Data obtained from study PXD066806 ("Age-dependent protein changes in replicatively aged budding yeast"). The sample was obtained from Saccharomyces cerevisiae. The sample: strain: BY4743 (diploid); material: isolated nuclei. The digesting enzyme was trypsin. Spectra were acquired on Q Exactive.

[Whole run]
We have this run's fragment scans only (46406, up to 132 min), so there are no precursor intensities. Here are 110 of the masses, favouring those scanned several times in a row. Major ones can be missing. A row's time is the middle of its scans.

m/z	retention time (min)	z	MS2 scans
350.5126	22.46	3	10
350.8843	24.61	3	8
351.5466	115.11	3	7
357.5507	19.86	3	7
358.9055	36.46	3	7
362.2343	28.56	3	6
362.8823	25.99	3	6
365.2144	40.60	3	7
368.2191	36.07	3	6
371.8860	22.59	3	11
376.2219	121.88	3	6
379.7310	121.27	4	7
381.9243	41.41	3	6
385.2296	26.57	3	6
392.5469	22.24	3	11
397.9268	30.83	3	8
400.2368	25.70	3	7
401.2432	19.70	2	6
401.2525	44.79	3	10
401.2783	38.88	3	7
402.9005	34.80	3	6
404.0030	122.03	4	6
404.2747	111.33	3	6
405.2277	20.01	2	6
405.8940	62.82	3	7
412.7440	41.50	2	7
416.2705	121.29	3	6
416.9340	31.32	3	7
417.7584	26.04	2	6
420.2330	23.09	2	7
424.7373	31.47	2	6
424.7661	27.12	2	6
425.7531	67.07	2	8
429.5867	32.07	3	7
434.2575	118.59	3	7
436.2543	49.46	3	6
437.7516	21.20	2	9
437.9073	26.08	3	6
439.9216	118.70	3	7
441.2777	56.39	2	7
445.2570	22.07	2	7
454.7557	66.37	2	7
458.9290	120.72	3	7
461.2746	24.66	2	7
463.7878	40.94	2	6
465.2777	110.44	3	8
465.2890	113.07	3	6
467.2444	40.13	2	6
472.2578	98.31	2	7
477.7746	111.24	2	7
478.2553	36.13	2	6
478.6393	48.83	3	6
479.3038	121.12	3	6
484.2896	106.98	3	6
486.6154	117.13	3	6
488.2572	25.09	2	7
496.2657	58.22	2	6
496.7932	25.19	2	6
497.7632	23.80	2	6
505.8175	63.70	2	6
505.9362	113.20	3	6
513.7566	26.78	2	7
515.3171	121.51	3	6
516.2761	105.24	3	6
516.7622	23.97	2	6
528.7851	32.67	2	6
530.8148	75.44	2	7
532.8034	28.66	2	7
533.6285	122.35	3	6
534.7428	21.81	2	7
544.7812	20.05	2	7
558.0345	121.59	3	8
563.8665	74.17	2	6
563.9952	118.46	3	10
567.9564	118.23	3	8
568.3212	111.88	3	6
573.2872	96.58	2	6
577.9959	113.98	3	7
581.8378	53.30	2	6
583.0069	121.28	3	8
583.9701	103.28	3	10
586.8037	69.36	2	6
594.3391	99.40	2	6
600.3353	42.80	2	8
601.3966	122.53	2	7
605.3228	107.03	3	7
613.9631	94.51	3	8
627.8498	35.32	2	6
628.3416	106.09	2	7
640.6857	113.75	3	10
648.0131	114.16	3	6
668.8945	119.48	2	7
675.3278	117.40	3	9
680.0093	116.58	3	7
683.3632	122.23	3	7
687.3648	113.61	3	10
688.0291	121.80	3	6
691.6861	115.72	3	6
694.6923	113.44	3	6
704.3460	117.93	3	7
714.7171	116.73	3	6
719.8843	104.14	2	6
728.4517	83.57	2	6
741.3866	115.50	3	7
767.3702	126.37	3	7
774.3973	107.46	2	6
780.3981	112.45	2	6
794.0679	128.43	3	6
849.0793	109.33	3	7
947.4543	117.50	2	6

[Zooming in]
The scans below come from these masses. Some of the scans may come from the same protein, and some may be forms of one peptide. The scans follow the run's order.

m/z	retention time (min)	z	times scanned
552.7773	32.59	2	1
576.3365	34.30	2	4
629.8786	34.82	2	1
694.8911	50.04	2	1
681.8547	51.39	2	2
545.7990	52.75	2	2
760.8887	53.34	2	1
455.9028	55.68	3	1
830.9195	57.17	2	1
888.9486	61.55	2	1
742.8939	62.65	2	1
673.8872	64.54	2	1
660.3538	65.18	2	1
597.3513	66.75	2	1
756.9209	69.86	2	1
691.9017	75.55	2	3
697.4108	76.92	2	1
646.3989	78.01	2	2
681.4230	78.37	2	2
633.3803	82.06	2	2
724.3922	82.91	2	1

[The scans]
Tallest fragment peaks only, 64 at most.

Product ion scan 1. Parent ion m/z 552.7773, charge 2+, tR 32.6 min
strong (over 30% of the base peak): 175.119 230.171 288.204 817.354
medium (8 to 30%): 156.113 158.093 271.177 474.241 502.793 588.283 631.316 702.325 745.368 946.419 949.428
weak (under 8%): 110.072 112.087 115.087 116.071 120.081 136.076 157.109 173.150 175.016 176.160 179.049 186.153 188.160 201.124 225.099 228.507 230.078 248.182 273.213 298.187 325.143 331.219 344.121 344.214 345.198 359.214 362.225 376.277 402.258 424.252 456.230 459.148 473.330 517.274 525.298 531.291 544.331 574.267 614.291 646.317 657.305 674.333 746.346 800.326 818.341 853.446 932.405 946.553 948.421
Assignments:
* 175.119 = y1 +R
* 288.204 = y2 +L
* 517.274 = y4 +ND
* 631.316 = y5 +N
* 746.346 = y6 +D
* 359.214 = b1 +[+229.1629]-E
* 474.241 = b2 +D
* 588.283 = b3 +N
* 702.325 = b4 +N
* 817.354 = b5 +D
* 157.109 = y1-18
* 158.093 = y1-17
* 271.177 = y2-17
* 614.291 = y5-17
* 456.230 = b2-18
* 800.326 = b5-17
* 331.219 = a1
* 674.333 = a4
* 230.078 = internal DN
* 344.121 = internal DNN
* 459.148 = internal DNND
* 112.087 = imm. R-17
* 230.171 = cleaved tag
Likeliest peptide: [+229.1629]-EDNNDLR (near certain)
Protein: ARF guanine-nucleotide exchange factor 2 (GEA2, P39993)

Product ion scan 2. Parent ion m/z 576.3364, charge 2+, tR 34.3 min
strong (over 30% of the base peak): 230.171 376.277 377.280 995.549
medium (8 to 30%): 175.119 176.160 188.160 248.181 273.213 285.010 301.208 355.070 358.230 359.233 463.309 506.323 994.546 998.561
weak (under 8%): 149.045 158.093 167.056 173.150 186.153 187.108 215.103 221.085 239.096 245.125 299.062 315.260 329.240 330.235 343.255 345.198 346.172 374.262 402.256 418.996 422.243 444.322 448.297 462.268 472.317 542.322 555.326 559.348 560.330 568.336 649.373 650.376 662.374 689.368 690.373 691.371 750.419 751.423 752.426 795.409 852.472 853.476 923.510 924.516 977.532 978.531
Assignments:
* 376.277 = y1 +K[+229.1629]
* 463.309 = y2 +S
* 649.373 = y4 +GE
* 750.419 = y5 +T
* 301.208 = b1 +[+229.1629]-A
* 402.256 = b2 +T
* 560.330 = b4 +TG
* 689.368 = b5 +E
* 273.213 = a1
* 374.262 = a2
* 230.171 = cleaved tag
Likeliest peptide: [+229.1629]-ATTGESK[+229.1629] (near certain)
Protein: Protein BMH1 (BMH1, P29311) (or a close relative)

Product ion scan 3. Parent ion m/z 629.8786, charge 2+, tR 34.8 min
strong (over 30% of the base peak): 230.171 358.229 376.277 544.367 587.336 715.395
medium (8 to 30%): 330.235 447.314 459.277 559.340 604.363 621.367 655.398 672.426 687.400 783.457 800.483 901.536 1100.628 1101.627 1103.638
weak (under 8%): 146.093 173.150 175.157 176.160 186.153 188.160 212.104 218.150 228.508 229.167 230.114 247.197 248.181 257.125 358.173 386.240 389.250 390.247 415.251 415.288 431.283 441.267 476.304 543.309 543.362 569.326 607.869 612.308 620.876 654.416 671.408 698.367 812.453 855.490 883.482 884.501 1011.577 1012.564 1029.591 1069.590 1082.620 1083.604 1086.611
Assignments:
* 376.277 = y1 +K[+229.1629]
* 447.314 = y2 +A
* 544.367 = y3 +P
* 672.426 = y4 +Q
* 800.483 = y5 +Q
* 901.536 = y6 +T
* 358.229 = b1 +[+229.1629]-Q
* 459.277 = b2 +T
* 587.336 = b3 +Q
* 715.395 = b4 +Q
* 812.453 = b5 +P
* 883.482 = b6 +A
* 654.416 = y4-18
* 655.398 = y4-17
* 783.457 = y5-17
* 884.501 = y6-17
* 441.267 = b2-18
* 569.326 = b3-18
* 698.367 = b4-17
* 330.235 = a1
* 431.283 = a2
* 559.340 = a3
* 687.400 = a4
* 855.490 = a6
* 620.876 = parent-18^2
* 621.367 = parent-17^2
* 212.104 = internal TQ-18
* 230.114 = internal TQ
* 257.125 = internal QQ
* 358.173 = internal TQQ
* 230.171 = cleaved tag
Likeliest peptide: [+229.1629]-QTQQPAK[+229.1629] (near certain)
Protein: MICOS complex subunit MIC10 (MIC10, Q96VH5)

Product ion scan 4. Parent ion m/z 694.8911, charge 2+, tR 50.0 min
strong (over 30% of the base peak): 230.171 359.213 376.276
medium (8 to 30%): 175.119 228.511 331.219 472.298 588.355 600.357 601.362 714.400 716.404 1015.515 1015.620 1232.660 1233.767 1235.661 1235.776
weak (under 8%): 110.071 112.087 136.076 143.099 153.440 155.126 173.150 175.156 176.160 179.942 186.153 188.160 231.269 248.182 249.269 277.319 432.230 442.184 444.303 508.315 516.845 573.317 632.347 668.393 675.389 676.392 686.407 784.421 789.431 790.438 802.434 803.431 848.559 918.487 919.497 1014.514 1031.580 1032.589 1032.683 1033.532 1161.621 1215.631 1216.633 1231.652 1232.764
Assignments:
* 376.276 = y1 +K[+229.1629]
* 588.355 = y3 +PD
* 675.389 = y4 +S
* 789.431 = y5 +N
* 359.213 = b1 +[+229.1629]-E
* 472.298 = b2 +I
* 600.357 = b3 +Q
* 714.400 = b4 +N
* 331.219 = a1
* 444.303 = a2
* 686.407 = a4
* 230.171 = cleaved tag
Likeliest peptide: [+229.1629]-EIQNSPDK[+229.1629] (near certain)
Protein: Protein BMH1 (BMH1, P29311) (or a close relative)

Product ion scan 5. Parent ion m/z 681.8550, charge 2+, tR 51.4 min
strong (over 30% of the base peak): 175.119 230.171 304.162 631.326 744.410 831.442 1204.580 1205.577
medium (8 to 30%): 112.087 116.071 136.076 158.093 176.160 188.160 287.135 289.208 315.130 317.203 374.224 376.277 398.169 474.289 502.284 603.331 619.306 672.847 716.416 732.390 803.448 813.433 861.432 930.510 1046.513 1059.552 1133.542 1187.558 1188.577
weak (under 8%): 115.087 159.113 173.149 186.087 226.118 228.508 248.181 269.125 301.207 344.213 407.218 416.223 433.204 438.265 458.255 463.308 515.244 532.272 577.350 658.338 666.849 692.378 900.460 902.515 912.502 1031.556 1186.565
Assignments:
* 175.119 = y1 +R
* 304.162 = y2 +E
* 433.204 = y3 +E
* 532.272 = y4 +V
* 619.306 = y5 +S
* 732.390 = y6 +L
* 861.432 = y7 +E
* 1046.513 = y9 +GQ
* 317.203 = b1 +[+229.1629]-S
* 374.224 = b2 +G
* 502.284 = b3 +Q
* 631.326 = b4 +E
* 744.410 = b5 +L
* 831.442 = b6 +S
* 930.510 = b7 +V
* 1059.552 = b8 +E
* 158.093 = y1-17
* 287.135 = y2-17
* 515.244 = y4-17
* 813.433 = b6-18
* 912.502 = b7-18
* 289.208 = a1
* 474.289 = a3
* 603.331 = a4
* 716.416 = a5
* 803.448 = a6
* 902.515 = a7
* 1031.556 = a8
* 672.847 = parent-18^2
* 186.087 = internal GQ
* 315.130 = internal GQE
* 112.087 = imm. R-17
* 230.171 = cleaved tag
Likeliest peptide: [+229.1629]-SGQELSVEER (near certain)
Protein: Protein BMH1 (BMH1, P29311) (or a close relative)

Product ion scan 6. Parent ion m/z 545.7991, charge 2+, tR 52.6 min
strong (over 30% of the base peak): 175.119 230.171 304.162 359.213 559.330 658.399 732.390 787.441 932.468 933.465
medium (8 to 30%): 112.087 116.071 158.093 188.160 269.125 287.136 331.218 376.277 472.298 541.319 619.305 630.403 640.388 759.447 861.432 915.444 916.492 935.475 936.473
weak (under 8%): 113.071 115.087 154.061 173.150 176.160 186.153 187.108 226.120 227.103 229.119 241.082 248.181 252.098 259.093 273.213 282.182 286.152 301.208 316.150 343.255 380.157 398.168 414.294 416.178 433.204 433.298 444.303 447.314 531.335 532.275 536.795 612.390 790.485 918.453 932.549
Relative to scan 5, the neutral mass is about 272.11 Da lighter. The peaks in common include that scan's y1, y2, y3, y4, y5 and y6. Moved by the same mass: that scan's b4 to 359.213 (b1 here), b5 to 472.298 (b2 here), b6 to 559.330 (b3 here), b7 to 658.399 (b4 here), b8 to 787.441 (b5 here).
Assignments:
* 175.119 = y1 +R
* 304.162 = y2 +E
* 433.204 = y3 +E
* 532.275 = y4 +V
* 619.305 = y5 +S
* 732.390 = y6 +L
* 359.213 = b1 +[+229.1629]-E
* 472.298 = b2 +L
* 559.330 = b3 +S
* 658.399 = b4 +V
* 787.441 = b5 +E
* 916.492 = b6 +E
* 158.093 = y1-17
* 286.152 = y2-18
* 287.136 = y2-17
* 416.178 = y3-17
* 541.319 = b3-18
* 640.388 = b4-18
* 331.218 = a1
* 444.303 = a2
* 531.335 = a3
* 630.403 = a4
* 759.447 = a5
* 536.795 = parent-18^2
* 187.108 = internal SV
* 229.119 = internal VE
* 241.082 = internal EE-18
* 259.093 = internal EE
* 316.150 = internal SVE
* 112.087 = imm. R-17
* 230.171 = cleaved tag
Likeliest peptide: [+229.1629]-ELSVEER (near certain)
Protein: Protein BMH1 (BMH1, P29311) (or a close relative)

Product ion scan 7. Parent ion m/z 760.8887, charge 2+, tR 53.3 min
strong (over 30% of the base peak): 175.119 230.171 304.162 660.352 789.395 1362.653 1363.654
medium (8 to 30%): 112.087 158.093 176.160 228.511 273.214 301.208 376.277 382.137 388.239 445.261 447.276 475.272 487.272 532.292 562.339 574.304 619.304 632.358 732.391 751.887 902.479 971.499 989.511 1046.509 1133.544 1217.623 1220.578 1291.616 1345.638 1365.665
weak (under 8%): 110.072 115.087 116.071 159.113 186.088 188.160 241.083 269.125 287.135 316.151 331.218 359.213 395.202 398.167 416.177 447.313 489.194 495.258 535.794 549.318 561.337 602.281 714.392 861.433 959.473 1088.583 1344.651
Against scan 5, this peptide measures about 158.07 Da heavier. The peaks in common include scan 5's y1, y2, y5, y6, y7 and y9. Shifted by that mass: scan 5's b1 to 475.272 (b3 here), b2 to 532.292 (b4 here), b3 to 660.352 (b5 here), b4 to 789.395 (b6 here), b5 to 902.479 (b7 here).
Assignments:
* 175.119 = y1 +R
* 304.162 = y2 +E
* 619.304 = y5 +SVE
* 732.391 = y6 +L
* 861.433 = y7 +E
* 1046.509 = y9 +GQ
* 1133.544 = y10 +S
* 1220.578 = y11 +S
* 301.208 = b1 +[+229.1629]-A
* 388.239 = b2 +S
* 475.272 = b3 +S
* 532.292 = b4 +G
* 660.352 = b5 +Q
* 789.395 = b6 +E
* 902.479 = b7 +L
* 989.511 = b8 +S
* 1088.583 = b9 +V
* 1217.623 = b10 +E
* 158.093 = y1-17
* 287.135 = y2-17
* 416.177 = y3-17
* 602.281 = y5-17
* 971.499 = b8-18
* 273.214 = a1
* 447.276 = a3
* 632.358 = a5
* 751.887 = parent-18^2
* 186.088 = internal GQ
* 316.151 = internal SVE
* 112.087 = imm. R-17
* 230.171 = cleaved tag
Likeliest peptide: [+229.1629]-ASSGQELSVEER (near certain)
Protein: Protein BMH1 (BMH1, P29311) (or a close relative)

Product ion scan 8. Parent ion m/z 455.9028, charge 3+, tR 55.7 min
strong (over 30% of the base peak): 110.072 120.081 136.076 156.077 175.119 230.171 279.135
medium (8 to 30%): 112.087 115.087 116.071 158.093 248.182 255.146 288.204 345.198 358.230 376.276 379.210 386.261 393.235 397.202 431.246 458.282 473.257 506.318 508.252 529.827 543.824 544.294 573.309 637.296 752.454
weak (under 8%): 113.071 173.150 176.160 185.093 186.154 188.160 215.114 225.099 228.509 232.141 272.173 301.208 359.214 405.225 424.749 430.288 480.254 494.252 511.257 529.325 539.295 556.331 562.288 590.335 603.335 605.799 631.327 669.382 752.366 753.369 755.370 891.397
Assignments:
* 175.119 = y1 +R
* 232.141 = y2 +G
* 379.210 = y3 +F
* 508.252 = y4 +E
* 637.296 = y5 +E
* 397.202 = y6^2 +R
* 511.257 = y8^2 +ID
* 345.198 = b1 +[+229.1629]-D
* 458.282 = b2 +I
* 573.309 = b3 +D
* 494.252 = b6^2 +REE
* 158.093 = y1-17
* 215.114 = y2-17
* 891.397 = y7-17
* 430.288 = a2
* 112.087 = imm. R-17
* 120.081 = imm. F
* 230.171 = cleaved tag
Likeliest peptide: [+229.1629]-DIDREEFGR (near certain)
Protein: ARF guanine-nucleotide exchange factor 2 (GEA2, P39993)

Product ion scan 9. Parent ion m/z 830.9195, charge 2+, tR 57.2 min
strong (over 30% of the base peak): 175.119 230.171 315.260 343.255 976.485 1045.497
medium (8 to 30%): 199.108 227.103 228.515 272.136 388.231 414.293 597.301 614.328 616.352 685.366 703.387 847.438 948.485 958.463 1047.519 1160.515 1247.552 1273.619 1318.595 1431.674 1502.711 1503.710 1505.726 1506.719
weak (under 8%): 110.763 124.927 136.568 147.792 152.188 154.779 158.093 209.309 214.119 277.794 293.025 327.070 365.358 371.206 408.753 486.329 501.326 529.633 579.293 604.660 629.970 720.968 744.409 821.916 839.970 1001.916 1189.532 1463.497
Assignments:
* 175.119 = y1 +R
* 388.231 = y3 +VN
* 614.328 = y5 +PE
* 685.366 = y6 +A
* 958.463 = y9 +SGE
* 1045.497 = y10 +S
* 1160.515 = y11 +D
* 1247.552 = y12 +S
* 1318.595 = y13 +A
* 343.255 = b1 +[+229.1629]-I
* 414.293 = b2 +A
* 501.326 = b3 +S
* 616.352 = b4 +D
* 703.387 = b5 +S
* 847.438 = b7 +SG
* 976.485 = b8 +E
* 1047.519 = b9 +A
* 1273.619 = b11 +PE
* 158.093 = y1-17
* 272.136 = y2-17
* 371.206 = y3-17
* 597.301 = y5-17
* 315.260 = a1
* 948.485 = a8
* 821.916 = parent-18^2
* 199.108 = internal PE-28
* 214.119 = internal VN
* 227.103 = internal PE
* 230.171 = cleaved tag
Likeliest peptide: [+229.1629]-IASDSSGEAPEVNR (near certain)
Protein: Large ribosomal subunit protein uL22m (MRPL22, P53881)

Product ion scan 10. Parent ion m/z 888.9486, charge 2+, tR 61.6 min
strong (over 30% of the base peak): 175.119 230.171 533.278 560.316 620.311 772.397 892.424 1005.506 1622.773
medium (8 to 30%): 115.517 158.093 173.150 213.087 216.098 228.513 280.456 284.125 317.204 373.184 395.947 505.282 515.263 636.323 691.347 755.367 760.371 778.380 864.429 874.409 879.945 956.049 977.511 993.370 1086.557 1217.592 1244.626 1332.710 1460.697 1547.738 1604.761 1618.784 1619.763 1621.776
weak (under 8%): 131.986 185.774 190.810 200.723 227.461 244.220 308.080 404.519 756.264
Assignments:
* 175.119 = y1 +R
* 560.316 = y5
* 772.397 = y7 +PD
* 1086.557 = y10 +SNI
* 1244.626 = y12 +SA
* 1460.697 = y14 +SE
* 317.204 = b1 +[+229.1629]-S
* 533.278 = b3 +SE
* 620.311 = b4 +S
* 691.347 = b5 +A
* 778.380 = b6 +S
* 892.424 = b7 +N
* 1005.506 = b8 +I
* 1217.592 = b10 +PD
* 158.093 = y1-17
* 373.184 = y3-17
* 755.367 = y7-17
* 515.263 = b3-18
* 760.371 = b6-18
* 874.409 = b7-18
* 505.282 = a3
* 864.429 = a7
* 977.511 = a8
* 879.945 = parent-18^2
* 213.087 = internal PD
* 216.098 = internal NT
* 284.125 = internal PDA
* 230.171 = cleaved tag
Likeliest peptide: [+229.1629]-SSESASNIPDAVNTR (near certain)
Protein: Protein PXR1 (PXR1, P53335)

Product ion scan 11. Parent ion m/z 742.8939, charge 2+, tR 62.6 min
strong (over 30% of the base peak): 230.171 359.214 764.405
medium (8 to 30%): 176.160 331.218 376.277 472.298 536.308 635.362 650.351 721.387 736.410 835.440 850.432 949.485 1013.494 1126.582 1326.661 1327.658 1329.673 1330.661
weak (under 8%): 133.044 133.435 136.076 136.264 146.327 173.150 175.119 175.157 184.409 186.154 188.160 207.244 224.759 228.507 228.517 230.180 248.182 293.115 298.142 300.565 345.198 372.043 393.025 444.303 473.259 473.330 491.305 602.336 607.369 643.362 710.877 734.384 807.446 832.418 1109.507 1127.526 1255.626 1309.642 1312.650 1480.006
Assignments:
* 376.277 = y1 +K[+229.1629]
* 536.308 = y2 +C[+57.0215]
* 650.351 = y3 +N
* 721.387 = y4 +A
* 850.432 = y5 +E
* 1013.494 = y6 +Y
* 1126.582 = y7 +I
* 359.214 = b1 +[+229.1629]-E
* 472.298 = b2 +I
* 635.362 = b3 +Y
* 764.405 = b4 +E
* 835.440 = b5 +A
* 949.485 = b6 +N
* 1109.507 = b7 +C[+57.0215]
* 832.418 = y5-18
* 331.218 = a1
* 444.303 = a2
* 607.369 = a3
* 736.410 = a4
* 807.446 = a5
* 734.384 = parent-17^2
* 293.115 = internal YE
* 133.044 = imm. C(cam)
* 136.076 = imm. Y
* 230.171 = cleaved tag
Likeliest peptide: [+229.1629]-EIYEANC[+57.0215]K[+229.1629] (near certain)
Protein: Large ribosomal subunit protein uL22m (MRPL22, P53881)

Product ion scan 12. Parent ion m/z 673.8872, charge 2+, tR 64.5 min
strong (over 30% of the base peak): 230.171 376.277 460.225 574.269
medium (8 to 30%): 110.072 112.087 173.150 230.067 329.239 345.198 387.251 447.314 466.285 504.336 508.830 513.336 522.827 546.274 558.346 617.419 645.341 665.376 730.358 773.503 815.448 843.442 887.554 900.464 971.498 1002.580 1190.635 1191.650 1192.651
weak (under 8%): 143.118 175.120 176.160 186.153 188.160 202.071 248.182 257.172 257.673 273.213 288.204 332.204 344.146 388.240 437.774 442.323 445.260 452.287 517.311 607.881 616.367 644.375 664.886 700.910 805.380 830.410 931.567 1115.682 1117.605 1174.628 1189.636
Assignments:
* 376.277 = y1 +K[+229.1629]
* 447.314 = y2 +A
* 504.336 = y3 +G
* 617.419 = y4 +L
* 773.503 = y6 +VG
* 887.554 = y7 +N
* 1002.580 = y8 +D
* 345.198 = b1 +[+229.1629]-D
* 460.225 = b2 +D
* 574.269 = b3 +N
* 730.358 = b5 +VG
* 843.442 = b6 +L
* 900.464 = b7 +G
* 971.498 = b8 +A
* 546.274 = a3
* 815.448 = a6
* 664.886 = parent-18^2
* 665.376 = parent-17^2
* 230.171 = cleaved tag
Likeliest peptide: [+229.1629]-DDNVGLGAK[+229.1629] (near certain)
Protein: Protein PXR1 (PXR1, P53335)

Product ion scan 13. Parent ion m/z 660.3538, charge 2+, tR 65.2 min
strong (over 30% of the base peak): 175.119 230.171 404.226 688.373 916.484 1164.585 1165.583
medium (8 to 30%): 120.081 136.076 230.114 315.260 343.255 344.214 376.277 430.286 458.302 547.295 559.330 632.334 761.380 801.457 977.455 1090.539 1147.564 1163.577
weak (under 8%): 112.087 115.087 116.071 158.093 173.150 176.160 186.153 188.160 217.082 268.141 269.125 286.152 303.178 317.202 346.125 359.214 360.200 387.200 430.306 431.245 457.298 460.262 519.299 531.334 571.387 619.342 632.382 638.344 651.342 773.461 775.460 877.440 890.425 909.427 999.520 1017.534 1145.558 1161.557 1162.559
Assignments:
* 175.119 = y1 +R
* 303.178 = y2 +Q
* 404.226 = y3 +T
* 632.334 = y5 +LD
* 761.380 = y6 +E
* 890.425 = y7 +E
* 977.455 = y8 +S
* 343.255 = b1 +[+229.1629]-I
* 430.286 = b2 +S
* 559.330 = b3 +E
* 688.373 = b4 +E
* 801.457 = b5 +L
* 916.484 = b6 +D
* 1017.534 = b7 +T
* 158.093 = y1-17
* 286.152 = y2-17
* 387.200 = y3-17
* 999.520 = b7-18
* 315.260 = a1
* 531.334 = a3
* 773.461 = a5
* 217.082 = internal SE
* 230.114 = internal TQ
* 346.125 = internal SEE
* 112.087 = imm. R-17
* 230.171 = cleaved tag
Likeliest peptide: [+229.1629]-ISEELDTQR (near certain)
Protein: Protein PXR1 (PXR1, P53335)

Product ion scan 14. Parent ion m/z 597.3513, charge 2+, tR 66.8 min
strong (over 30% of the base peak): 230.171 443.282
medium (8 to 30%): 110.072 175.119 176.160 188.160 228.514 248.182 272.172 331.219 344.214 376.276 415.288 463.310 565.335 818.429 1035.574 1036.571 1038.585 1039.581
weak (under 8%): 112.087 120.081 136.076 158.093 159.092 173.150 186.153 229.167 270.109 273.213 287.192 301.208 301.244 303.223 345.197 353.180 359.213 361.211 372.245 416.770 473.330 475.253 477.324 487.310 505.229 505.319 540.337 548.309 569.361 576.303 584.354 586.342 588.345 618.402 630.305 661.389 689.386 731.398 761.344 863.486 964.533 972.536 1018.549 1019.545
Assignments: no ion series assigned
Likeliest peptide: none found

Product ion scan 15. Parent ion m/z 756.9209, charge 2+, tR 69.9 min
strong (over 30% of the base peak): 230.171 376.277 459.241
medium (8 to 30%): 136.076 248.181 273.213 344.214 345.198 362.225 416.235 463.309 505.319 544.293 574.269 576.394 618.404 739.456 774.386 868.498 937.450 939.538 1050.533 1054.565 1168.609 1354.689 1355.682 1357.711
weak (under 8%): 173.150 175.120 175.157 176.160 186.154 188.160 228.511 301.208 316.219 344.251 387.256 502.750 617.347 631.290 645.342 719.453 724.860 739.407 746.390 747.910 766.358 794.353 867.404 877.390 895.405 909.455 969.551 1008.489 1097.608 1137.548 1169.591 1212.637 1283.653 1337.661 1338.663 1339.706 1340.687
Assignments:
* 376.277 = y1 +K[+229.1629]
* 463.309 = y2 +S
* 576.394 = y3 +L
* 739.456 = y4 +Y
* 868.498 = y5 +E
* 969.551 = y6 +T
* 1097.608 = y7 +Q
* 1212.637 = y8 +D
* 301.208 = b1 +[+229.1629]-A
* 416.235 = b2 +D
* 544.293 = b3 +Q
* 645.342 = b4 +T
* 774.386 = b5 +E
* 937.450 = b6 +Y
* 1050.533 = b7 +L
* 273.213 = a1
* 617.347 = a4
* 746.390 = a5
* 909.455 = a6
* 747.910 = parent-18^2
* 136.076 = imm. Y
* 230.171 = cleaved tag
Likeliest peptide: [+229.1629]-ADQTEYLSK[+229.1629] (near certain)
Protein: ARF guanine-nucleotide exchange factor 2 (GEA2, P39993)

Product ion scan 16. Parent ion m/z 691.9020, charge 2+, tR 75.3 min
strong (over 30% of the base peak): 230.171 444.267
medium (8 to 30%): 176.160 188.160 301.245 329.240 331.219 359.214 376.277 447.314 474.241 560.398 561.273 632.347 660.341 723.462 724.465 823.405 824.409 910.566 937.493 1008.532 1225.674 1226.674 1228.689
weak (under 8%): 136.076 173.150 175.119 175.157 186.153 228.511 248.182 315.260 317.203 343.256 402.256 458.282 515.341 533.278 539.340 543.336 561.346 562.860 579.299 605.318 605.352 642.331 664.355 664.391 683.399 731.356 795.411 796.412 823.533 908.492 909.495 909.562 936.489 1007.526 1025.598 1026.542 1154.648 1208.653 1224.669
Assignments:
* 376.277 = y1 +K[+229.1629]
* 447.314 = y2 +A
* 560.398 = y3 +L
* 723.462 = y4 +Y
* 909.562 = y6 +SV
* 359.214 = b1 +[+229.1629]-E
* 474.241 = b2 +D
* 561.273 = b3 +S
* 660.341 = b4 +V
* 823.405 = b5 +Y
* 936.489 = b6 +L
* 1007.526 = b7 +A
* 642.331 = b4-18
* 331.219 = a1
* 533.278 = a3
* 632.347 = a4
* 795.411 = a5
* 908.492 = a6
* 136.076 = imm. Y
* 230.171 = cleaved tag
Likeliest peptide: [+229.1629]-EDSVYLAK[+229.1629] (near certain)
Protein: Protein BMH1 (BMH1, P29311) (or a close relative)

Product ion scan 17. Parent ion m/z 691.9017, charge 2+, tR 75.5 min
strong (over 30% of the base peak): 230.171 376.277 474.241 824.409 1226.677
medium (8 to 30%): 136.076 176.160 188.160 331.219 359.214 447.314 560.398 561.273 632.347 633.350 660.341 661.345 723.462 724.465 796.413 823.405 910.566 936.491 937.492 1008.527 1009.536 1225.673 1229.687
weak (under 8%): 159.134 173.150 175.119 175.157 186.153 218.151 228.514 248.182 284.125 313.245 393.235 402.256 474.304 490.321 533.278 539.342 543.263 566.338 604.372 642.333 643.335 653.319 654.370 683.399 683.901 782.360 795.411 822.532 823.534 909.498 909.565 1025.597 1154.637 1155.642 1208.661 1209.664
The same precursor as scan 16 and at about the same time. Recurring here: that scan's b4, b5, b6, y1, y2, y3, y4 and y6.
Assignments:
* 376.277 = y1 +K[+229.1629]
* 447.314 = y2 +A
* 560.398 = y3 +L
* 723.462 = y4 +Y
* 822.532 = y5 +V
* 909.565 = y6 +S
* 359.214 = b1 +[+229.1629]-E
* 474.241 = b2 +D
* 561.273 = b3 +S
* 660.341 = b4 +V
* 823.405 = b5 +Y
* 936.491 = b6 +L
* 543.263 = b3-18
* 642.333 = b4-18
* 331.219 = a1
* 533.278 = a3
* 632.347 = a4
* 795.411 = a5
* 136.076 = imm. Y
* 230.171 = cleaved tag
Likeliest peptide: [+229.1629]-EDSVYLAK[+229.1629] (near certain)
Protein: Protein BMH1 (BMH1, P29311) (or a close relative)

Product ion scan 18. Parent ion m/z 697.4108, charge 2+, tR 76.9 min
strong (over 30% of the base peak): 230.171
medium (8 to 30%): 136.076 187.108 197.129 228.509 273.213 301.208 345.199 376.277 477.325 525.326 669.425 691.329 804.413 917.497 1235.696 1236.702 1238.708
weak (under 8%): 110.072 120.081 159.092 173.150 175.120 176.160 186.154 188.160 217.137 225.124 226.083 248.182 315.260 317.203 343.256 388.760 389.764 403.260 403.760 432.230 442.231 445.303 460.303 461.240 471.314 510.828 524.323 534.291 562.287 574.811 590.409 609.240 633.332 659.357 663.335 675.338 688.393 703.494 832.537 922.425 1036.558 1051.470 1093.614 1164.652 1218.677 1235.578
Assignments:
* 376.277 = y1 +K[+229.1629]
* 477.325 = y2 +T
* 590.409 = y3 +L
* 703.494 = y4 +L
* 832.537 = y5 +E
* 1093.614 = y7 +C[+57.0215]T
* 301.208 = b1 +[+229.1629]-A
* 461.240 = b2 +C[+57.0215]
* 562.287 = b3 +T
* 691.329 = b4 +E
* 804.413 = b5 +L
* 917.497 = b6 +L
* 273.213 = a1
* 534.291 = a3
* 663.335 = a4
* 230.171 = cleaved tag
Likeliest peptide: [+229.1629]-AC[+57.0215]TELLTK[+229.1629] (near certain)
Protein: Mitochondrial inner membrane m-AAA protease component YTA10 (AFG3, P39925)

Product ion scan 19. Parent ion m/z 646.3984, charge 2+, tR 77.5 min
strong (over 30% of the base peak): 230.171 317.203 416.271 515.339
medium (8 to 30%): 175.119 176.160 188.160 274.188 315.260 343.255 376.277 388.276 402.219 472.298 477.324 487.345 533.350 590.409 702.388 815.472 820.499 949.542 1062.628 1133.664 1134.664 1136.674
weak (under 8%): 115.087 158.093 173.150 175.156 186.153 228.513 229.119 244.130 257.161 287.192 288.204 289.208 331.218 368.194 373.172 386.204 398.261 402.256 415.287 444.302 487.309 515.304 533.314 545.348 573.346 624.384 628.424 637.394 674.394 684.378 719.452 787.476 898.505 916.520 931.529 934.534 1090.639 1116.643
Assignments:
* 376.277 = y1 +K[+229.1629]
* 477.324 = y2 +T
* 590.409 = y3 +L
* 719.452 = y4 +E
* 820.499 = y5 +T
* 949.542 = y6 +E
* 343.255 = b1 +[+229.1629]-I
* 472.298 = b2 +E
* 573.346 = b3 +T
* 702.388 = b4 +E
* 815.472 = b5 +L
* 916.520 = b6 +T
* 931.529 = y6-18
* 684.378 = b4-18
* 898.505 = b6-18
* 315.260 = a1
* 444.302 = a2
* 545.348 = a3
* 674.394 = a4
* 787.476 = a5
* 637.394 = parent-18^2
* 230.171 = cleaved tag
Likeliest peptide: [+229.1629]-IETELTK[+229.1629] (near certain)
Protein: Protein BMH1 (BMH1, P29311) (or a close relative)

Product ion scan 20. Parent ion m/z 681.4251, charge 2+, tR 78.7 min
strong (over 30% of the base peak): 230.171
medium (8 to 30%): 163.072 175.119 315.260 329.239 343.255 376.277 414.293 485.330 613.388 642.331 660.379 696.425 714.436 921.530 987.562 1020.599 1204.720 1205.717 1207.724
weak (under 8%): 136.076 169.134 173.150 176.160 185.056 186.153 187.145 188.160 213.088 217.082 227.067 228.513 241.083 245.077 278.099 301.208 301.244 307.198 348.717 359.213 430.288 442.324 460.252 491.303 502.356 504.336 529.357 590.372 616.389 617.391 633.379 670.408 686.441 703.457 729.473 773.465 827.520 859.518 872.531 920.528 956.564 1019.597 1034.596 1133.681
Assignments:
* 376.277 = y1 +K[+229.1629]
* 504.336 = y2 +Q
* 633.379 = y3 +E
* 920.528 = y6 +SSI
* 1019.597 = y7 +V
* 343.255 = b1 +[+229.1629]-I
* 442.324 = b2 +V
* 529.357 = b3 +S
* 616.389 = b4 +S
* 729.473 = b5 +I
* 315.260 = a1
* 230.171 = cleaved tag
Likeliest peptide: [+229.1629]-IVSSIEQK[+229.1629] (near certain)
Protein: Protein BMH1 (BMH1, P29311) (or a close relative)

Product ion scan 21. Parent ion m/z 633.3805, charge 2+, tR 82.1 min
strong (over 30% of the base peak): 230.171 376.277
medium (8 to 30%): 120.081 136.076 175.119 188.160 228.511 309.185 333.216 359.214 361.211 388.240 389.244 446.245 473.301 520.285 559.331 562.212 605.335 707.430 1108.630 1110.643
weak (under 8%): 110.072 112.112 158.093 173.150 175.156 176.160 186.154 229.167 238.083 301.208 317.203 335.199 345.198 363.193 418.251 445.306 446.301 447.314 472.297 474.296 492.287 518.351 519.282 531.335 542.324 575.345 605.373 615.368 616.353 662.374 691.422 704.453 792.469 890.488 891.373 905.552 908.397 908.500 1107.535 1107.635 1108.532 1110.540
Assignments:
* 376.277 = y1 +K[+229.1629]
* 691.422 = y4 +SLD
* 792.469 = y5 +T
* 905.552 = y6 +I
* 361.211 = b1 +[+229.1629]-M
* 474.296 = b2 +I
* 575.345 = b3 +T
* 662.374 = b4 +S
* 890.488 = b6 +LD
* 333.216 = a1
* 446.301 = a2
* 230.171 = cleaved tag
Likeliest peptide: [+229.1629]-MITSLDK[+229.1629] (very likely)
Protein: ARF guanine-nucleotide exchange factor 2 (GEA2, P39993)

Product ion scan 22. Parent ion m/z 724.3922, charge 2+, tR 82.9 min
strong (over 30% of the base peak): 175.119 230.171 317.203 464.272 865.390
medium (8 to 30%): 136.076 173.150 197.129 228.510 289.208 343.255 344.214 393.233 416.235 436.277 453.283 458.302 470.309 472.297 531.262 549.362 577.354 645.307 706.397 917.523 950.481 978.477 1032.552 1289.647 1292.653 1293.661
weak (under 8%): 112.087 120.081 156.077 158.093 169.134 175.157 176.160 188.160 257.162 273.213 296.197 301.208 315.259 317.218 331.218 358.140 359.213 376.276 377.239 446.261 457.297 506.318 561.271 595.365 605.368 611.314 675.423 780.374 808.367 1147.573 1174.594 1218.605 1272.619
Assignments:
* 175.119 = y1 +R
* 470.309 = y4 +PVV
* 917.523 = y8
* 1032.552 = y9 +D
* 1147.573 = y10 +D
* 301.208 = b1 +[+229.1629]-A
* 416.235 = b2 +D
* 531.262 = b3 +D
* 645.307 = b4 +N
* 808.367 = b5 +Y
* 865.390 = b6 +G
* 978.477 = b7 +L
* 1174.594 = b9 +PV
* 158.093 = y1-17
* 257.162 = y2-17
* 453.283 = y4-17
* 273.213 = a1
* 780.374 = a5
* 950.481 = a7
* 296.197 = internal PVV
* 112.087 = imm. R-17
* 136.076 = imm. Y
* 230.171 = cleaved tag
Likeliest peptide: [+229.1629]-ADDNYGLPVVR (near certain)
Protein: ARF guanine-nucleotide exchange factor 2 (GEA2, P39993)

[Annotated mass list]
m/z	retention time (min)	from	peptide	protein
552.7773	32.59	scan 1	[+229.1629]-EDNNDLR	GEA2
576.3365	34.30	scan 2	[+229.1629]-ATTGESK[+229.1629]	BMH1 (or a close relative)
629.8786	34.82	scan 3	[+229.1629]-QTQQPAK[+229.1629]	MIC10
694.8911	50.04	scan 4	[+229.1629]-EIQNSPDK[+229.1629]	BMH1 (or a close relative)
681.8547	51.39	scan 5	[+229.1629]-SGQELSVEER	BMH1 (or a close relative)
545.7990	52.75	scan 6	[+229.1629]-ELSVEER	BMH1 (or a close relative)
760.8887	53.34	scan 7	[+229.1629]-ASSGQELSVEER	BMH1 (or a close relative)
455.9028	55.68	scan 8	[+229.1629]-DIDREEFGR	GEA2
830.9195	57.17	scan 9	[+229.1629]-IASDSSGEAPEVNR	MRPL22
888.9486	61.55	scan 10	[+229.1629]-SSESASNIPDAVNTR	PXR1
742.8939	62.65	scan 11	[+229.1629]-EIYEANC[+57.0215]K[+229.1629]	MRPL22
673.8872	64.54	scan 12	[+229.1629]-DDNVGLGAK[+229.1629]	PXR1
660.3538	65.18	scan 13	[+229.1629]-ISEELDTQR	PXR1
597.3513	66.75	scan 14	unassigned	-
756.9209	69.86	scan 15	[+229.1629]-ADQTEYLSK[+229.1629]	GEA2
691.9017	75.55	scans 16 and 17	[+229.1629]-EDSVYLAK[+229.1629]	BMH1 (or a close relative)
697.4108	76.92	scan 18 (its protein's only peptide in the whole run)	[+229.1629]-AC[+57.0215]TELLTK[+229.1629]	AFG3 (rests on one peptide)
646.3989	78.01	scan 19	[+229.1629]-IETELTK[+229.1629]	BMH1 (or a close relative)
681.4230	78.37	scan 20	[+229.1629]-IVSSIEQK[+229.1629]	BMH1 (or a close relative)
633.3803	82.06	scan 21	[+229.1629]-MITSLDK[+229.1629]	GEA2
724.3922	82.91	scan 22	[+229.1629]-ADDNYGLPVVR	GEA2

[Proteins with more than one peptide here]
- Scans 1, 8, 15, 21 and 22: 5 peptides of ARF guanine-nucleotide exchange factor 2 (GEA2, P39993). These scans cover residues 323-333, 538-546, 837-843, 1124-1132 and 1277-1283 of its 1459 residues.
- Scans 2, 4, 5, 6, 7, 16, 17, 19 and 20: 8 peptides of Protein BMH1 (BMH1, P29311). These scans cover residues 6-13, 32-43, 63-70, 91-97, 114-120 and 185-192 of its 267 residues. Each could also come from a close relative.
- Scans 9 and 11: 2 peptides of Large ribosomal subunit protein uL22m (MRPL22, P53881). These scans cover residues 70-83 and 119-126 of its 309 residues.
- Scans 10, 12 and 13: 3 peptides of Protein PXR1 (PXR1, P53335). These scans cover residues 62-70, 105-113 and 227-241 of its 271 residues.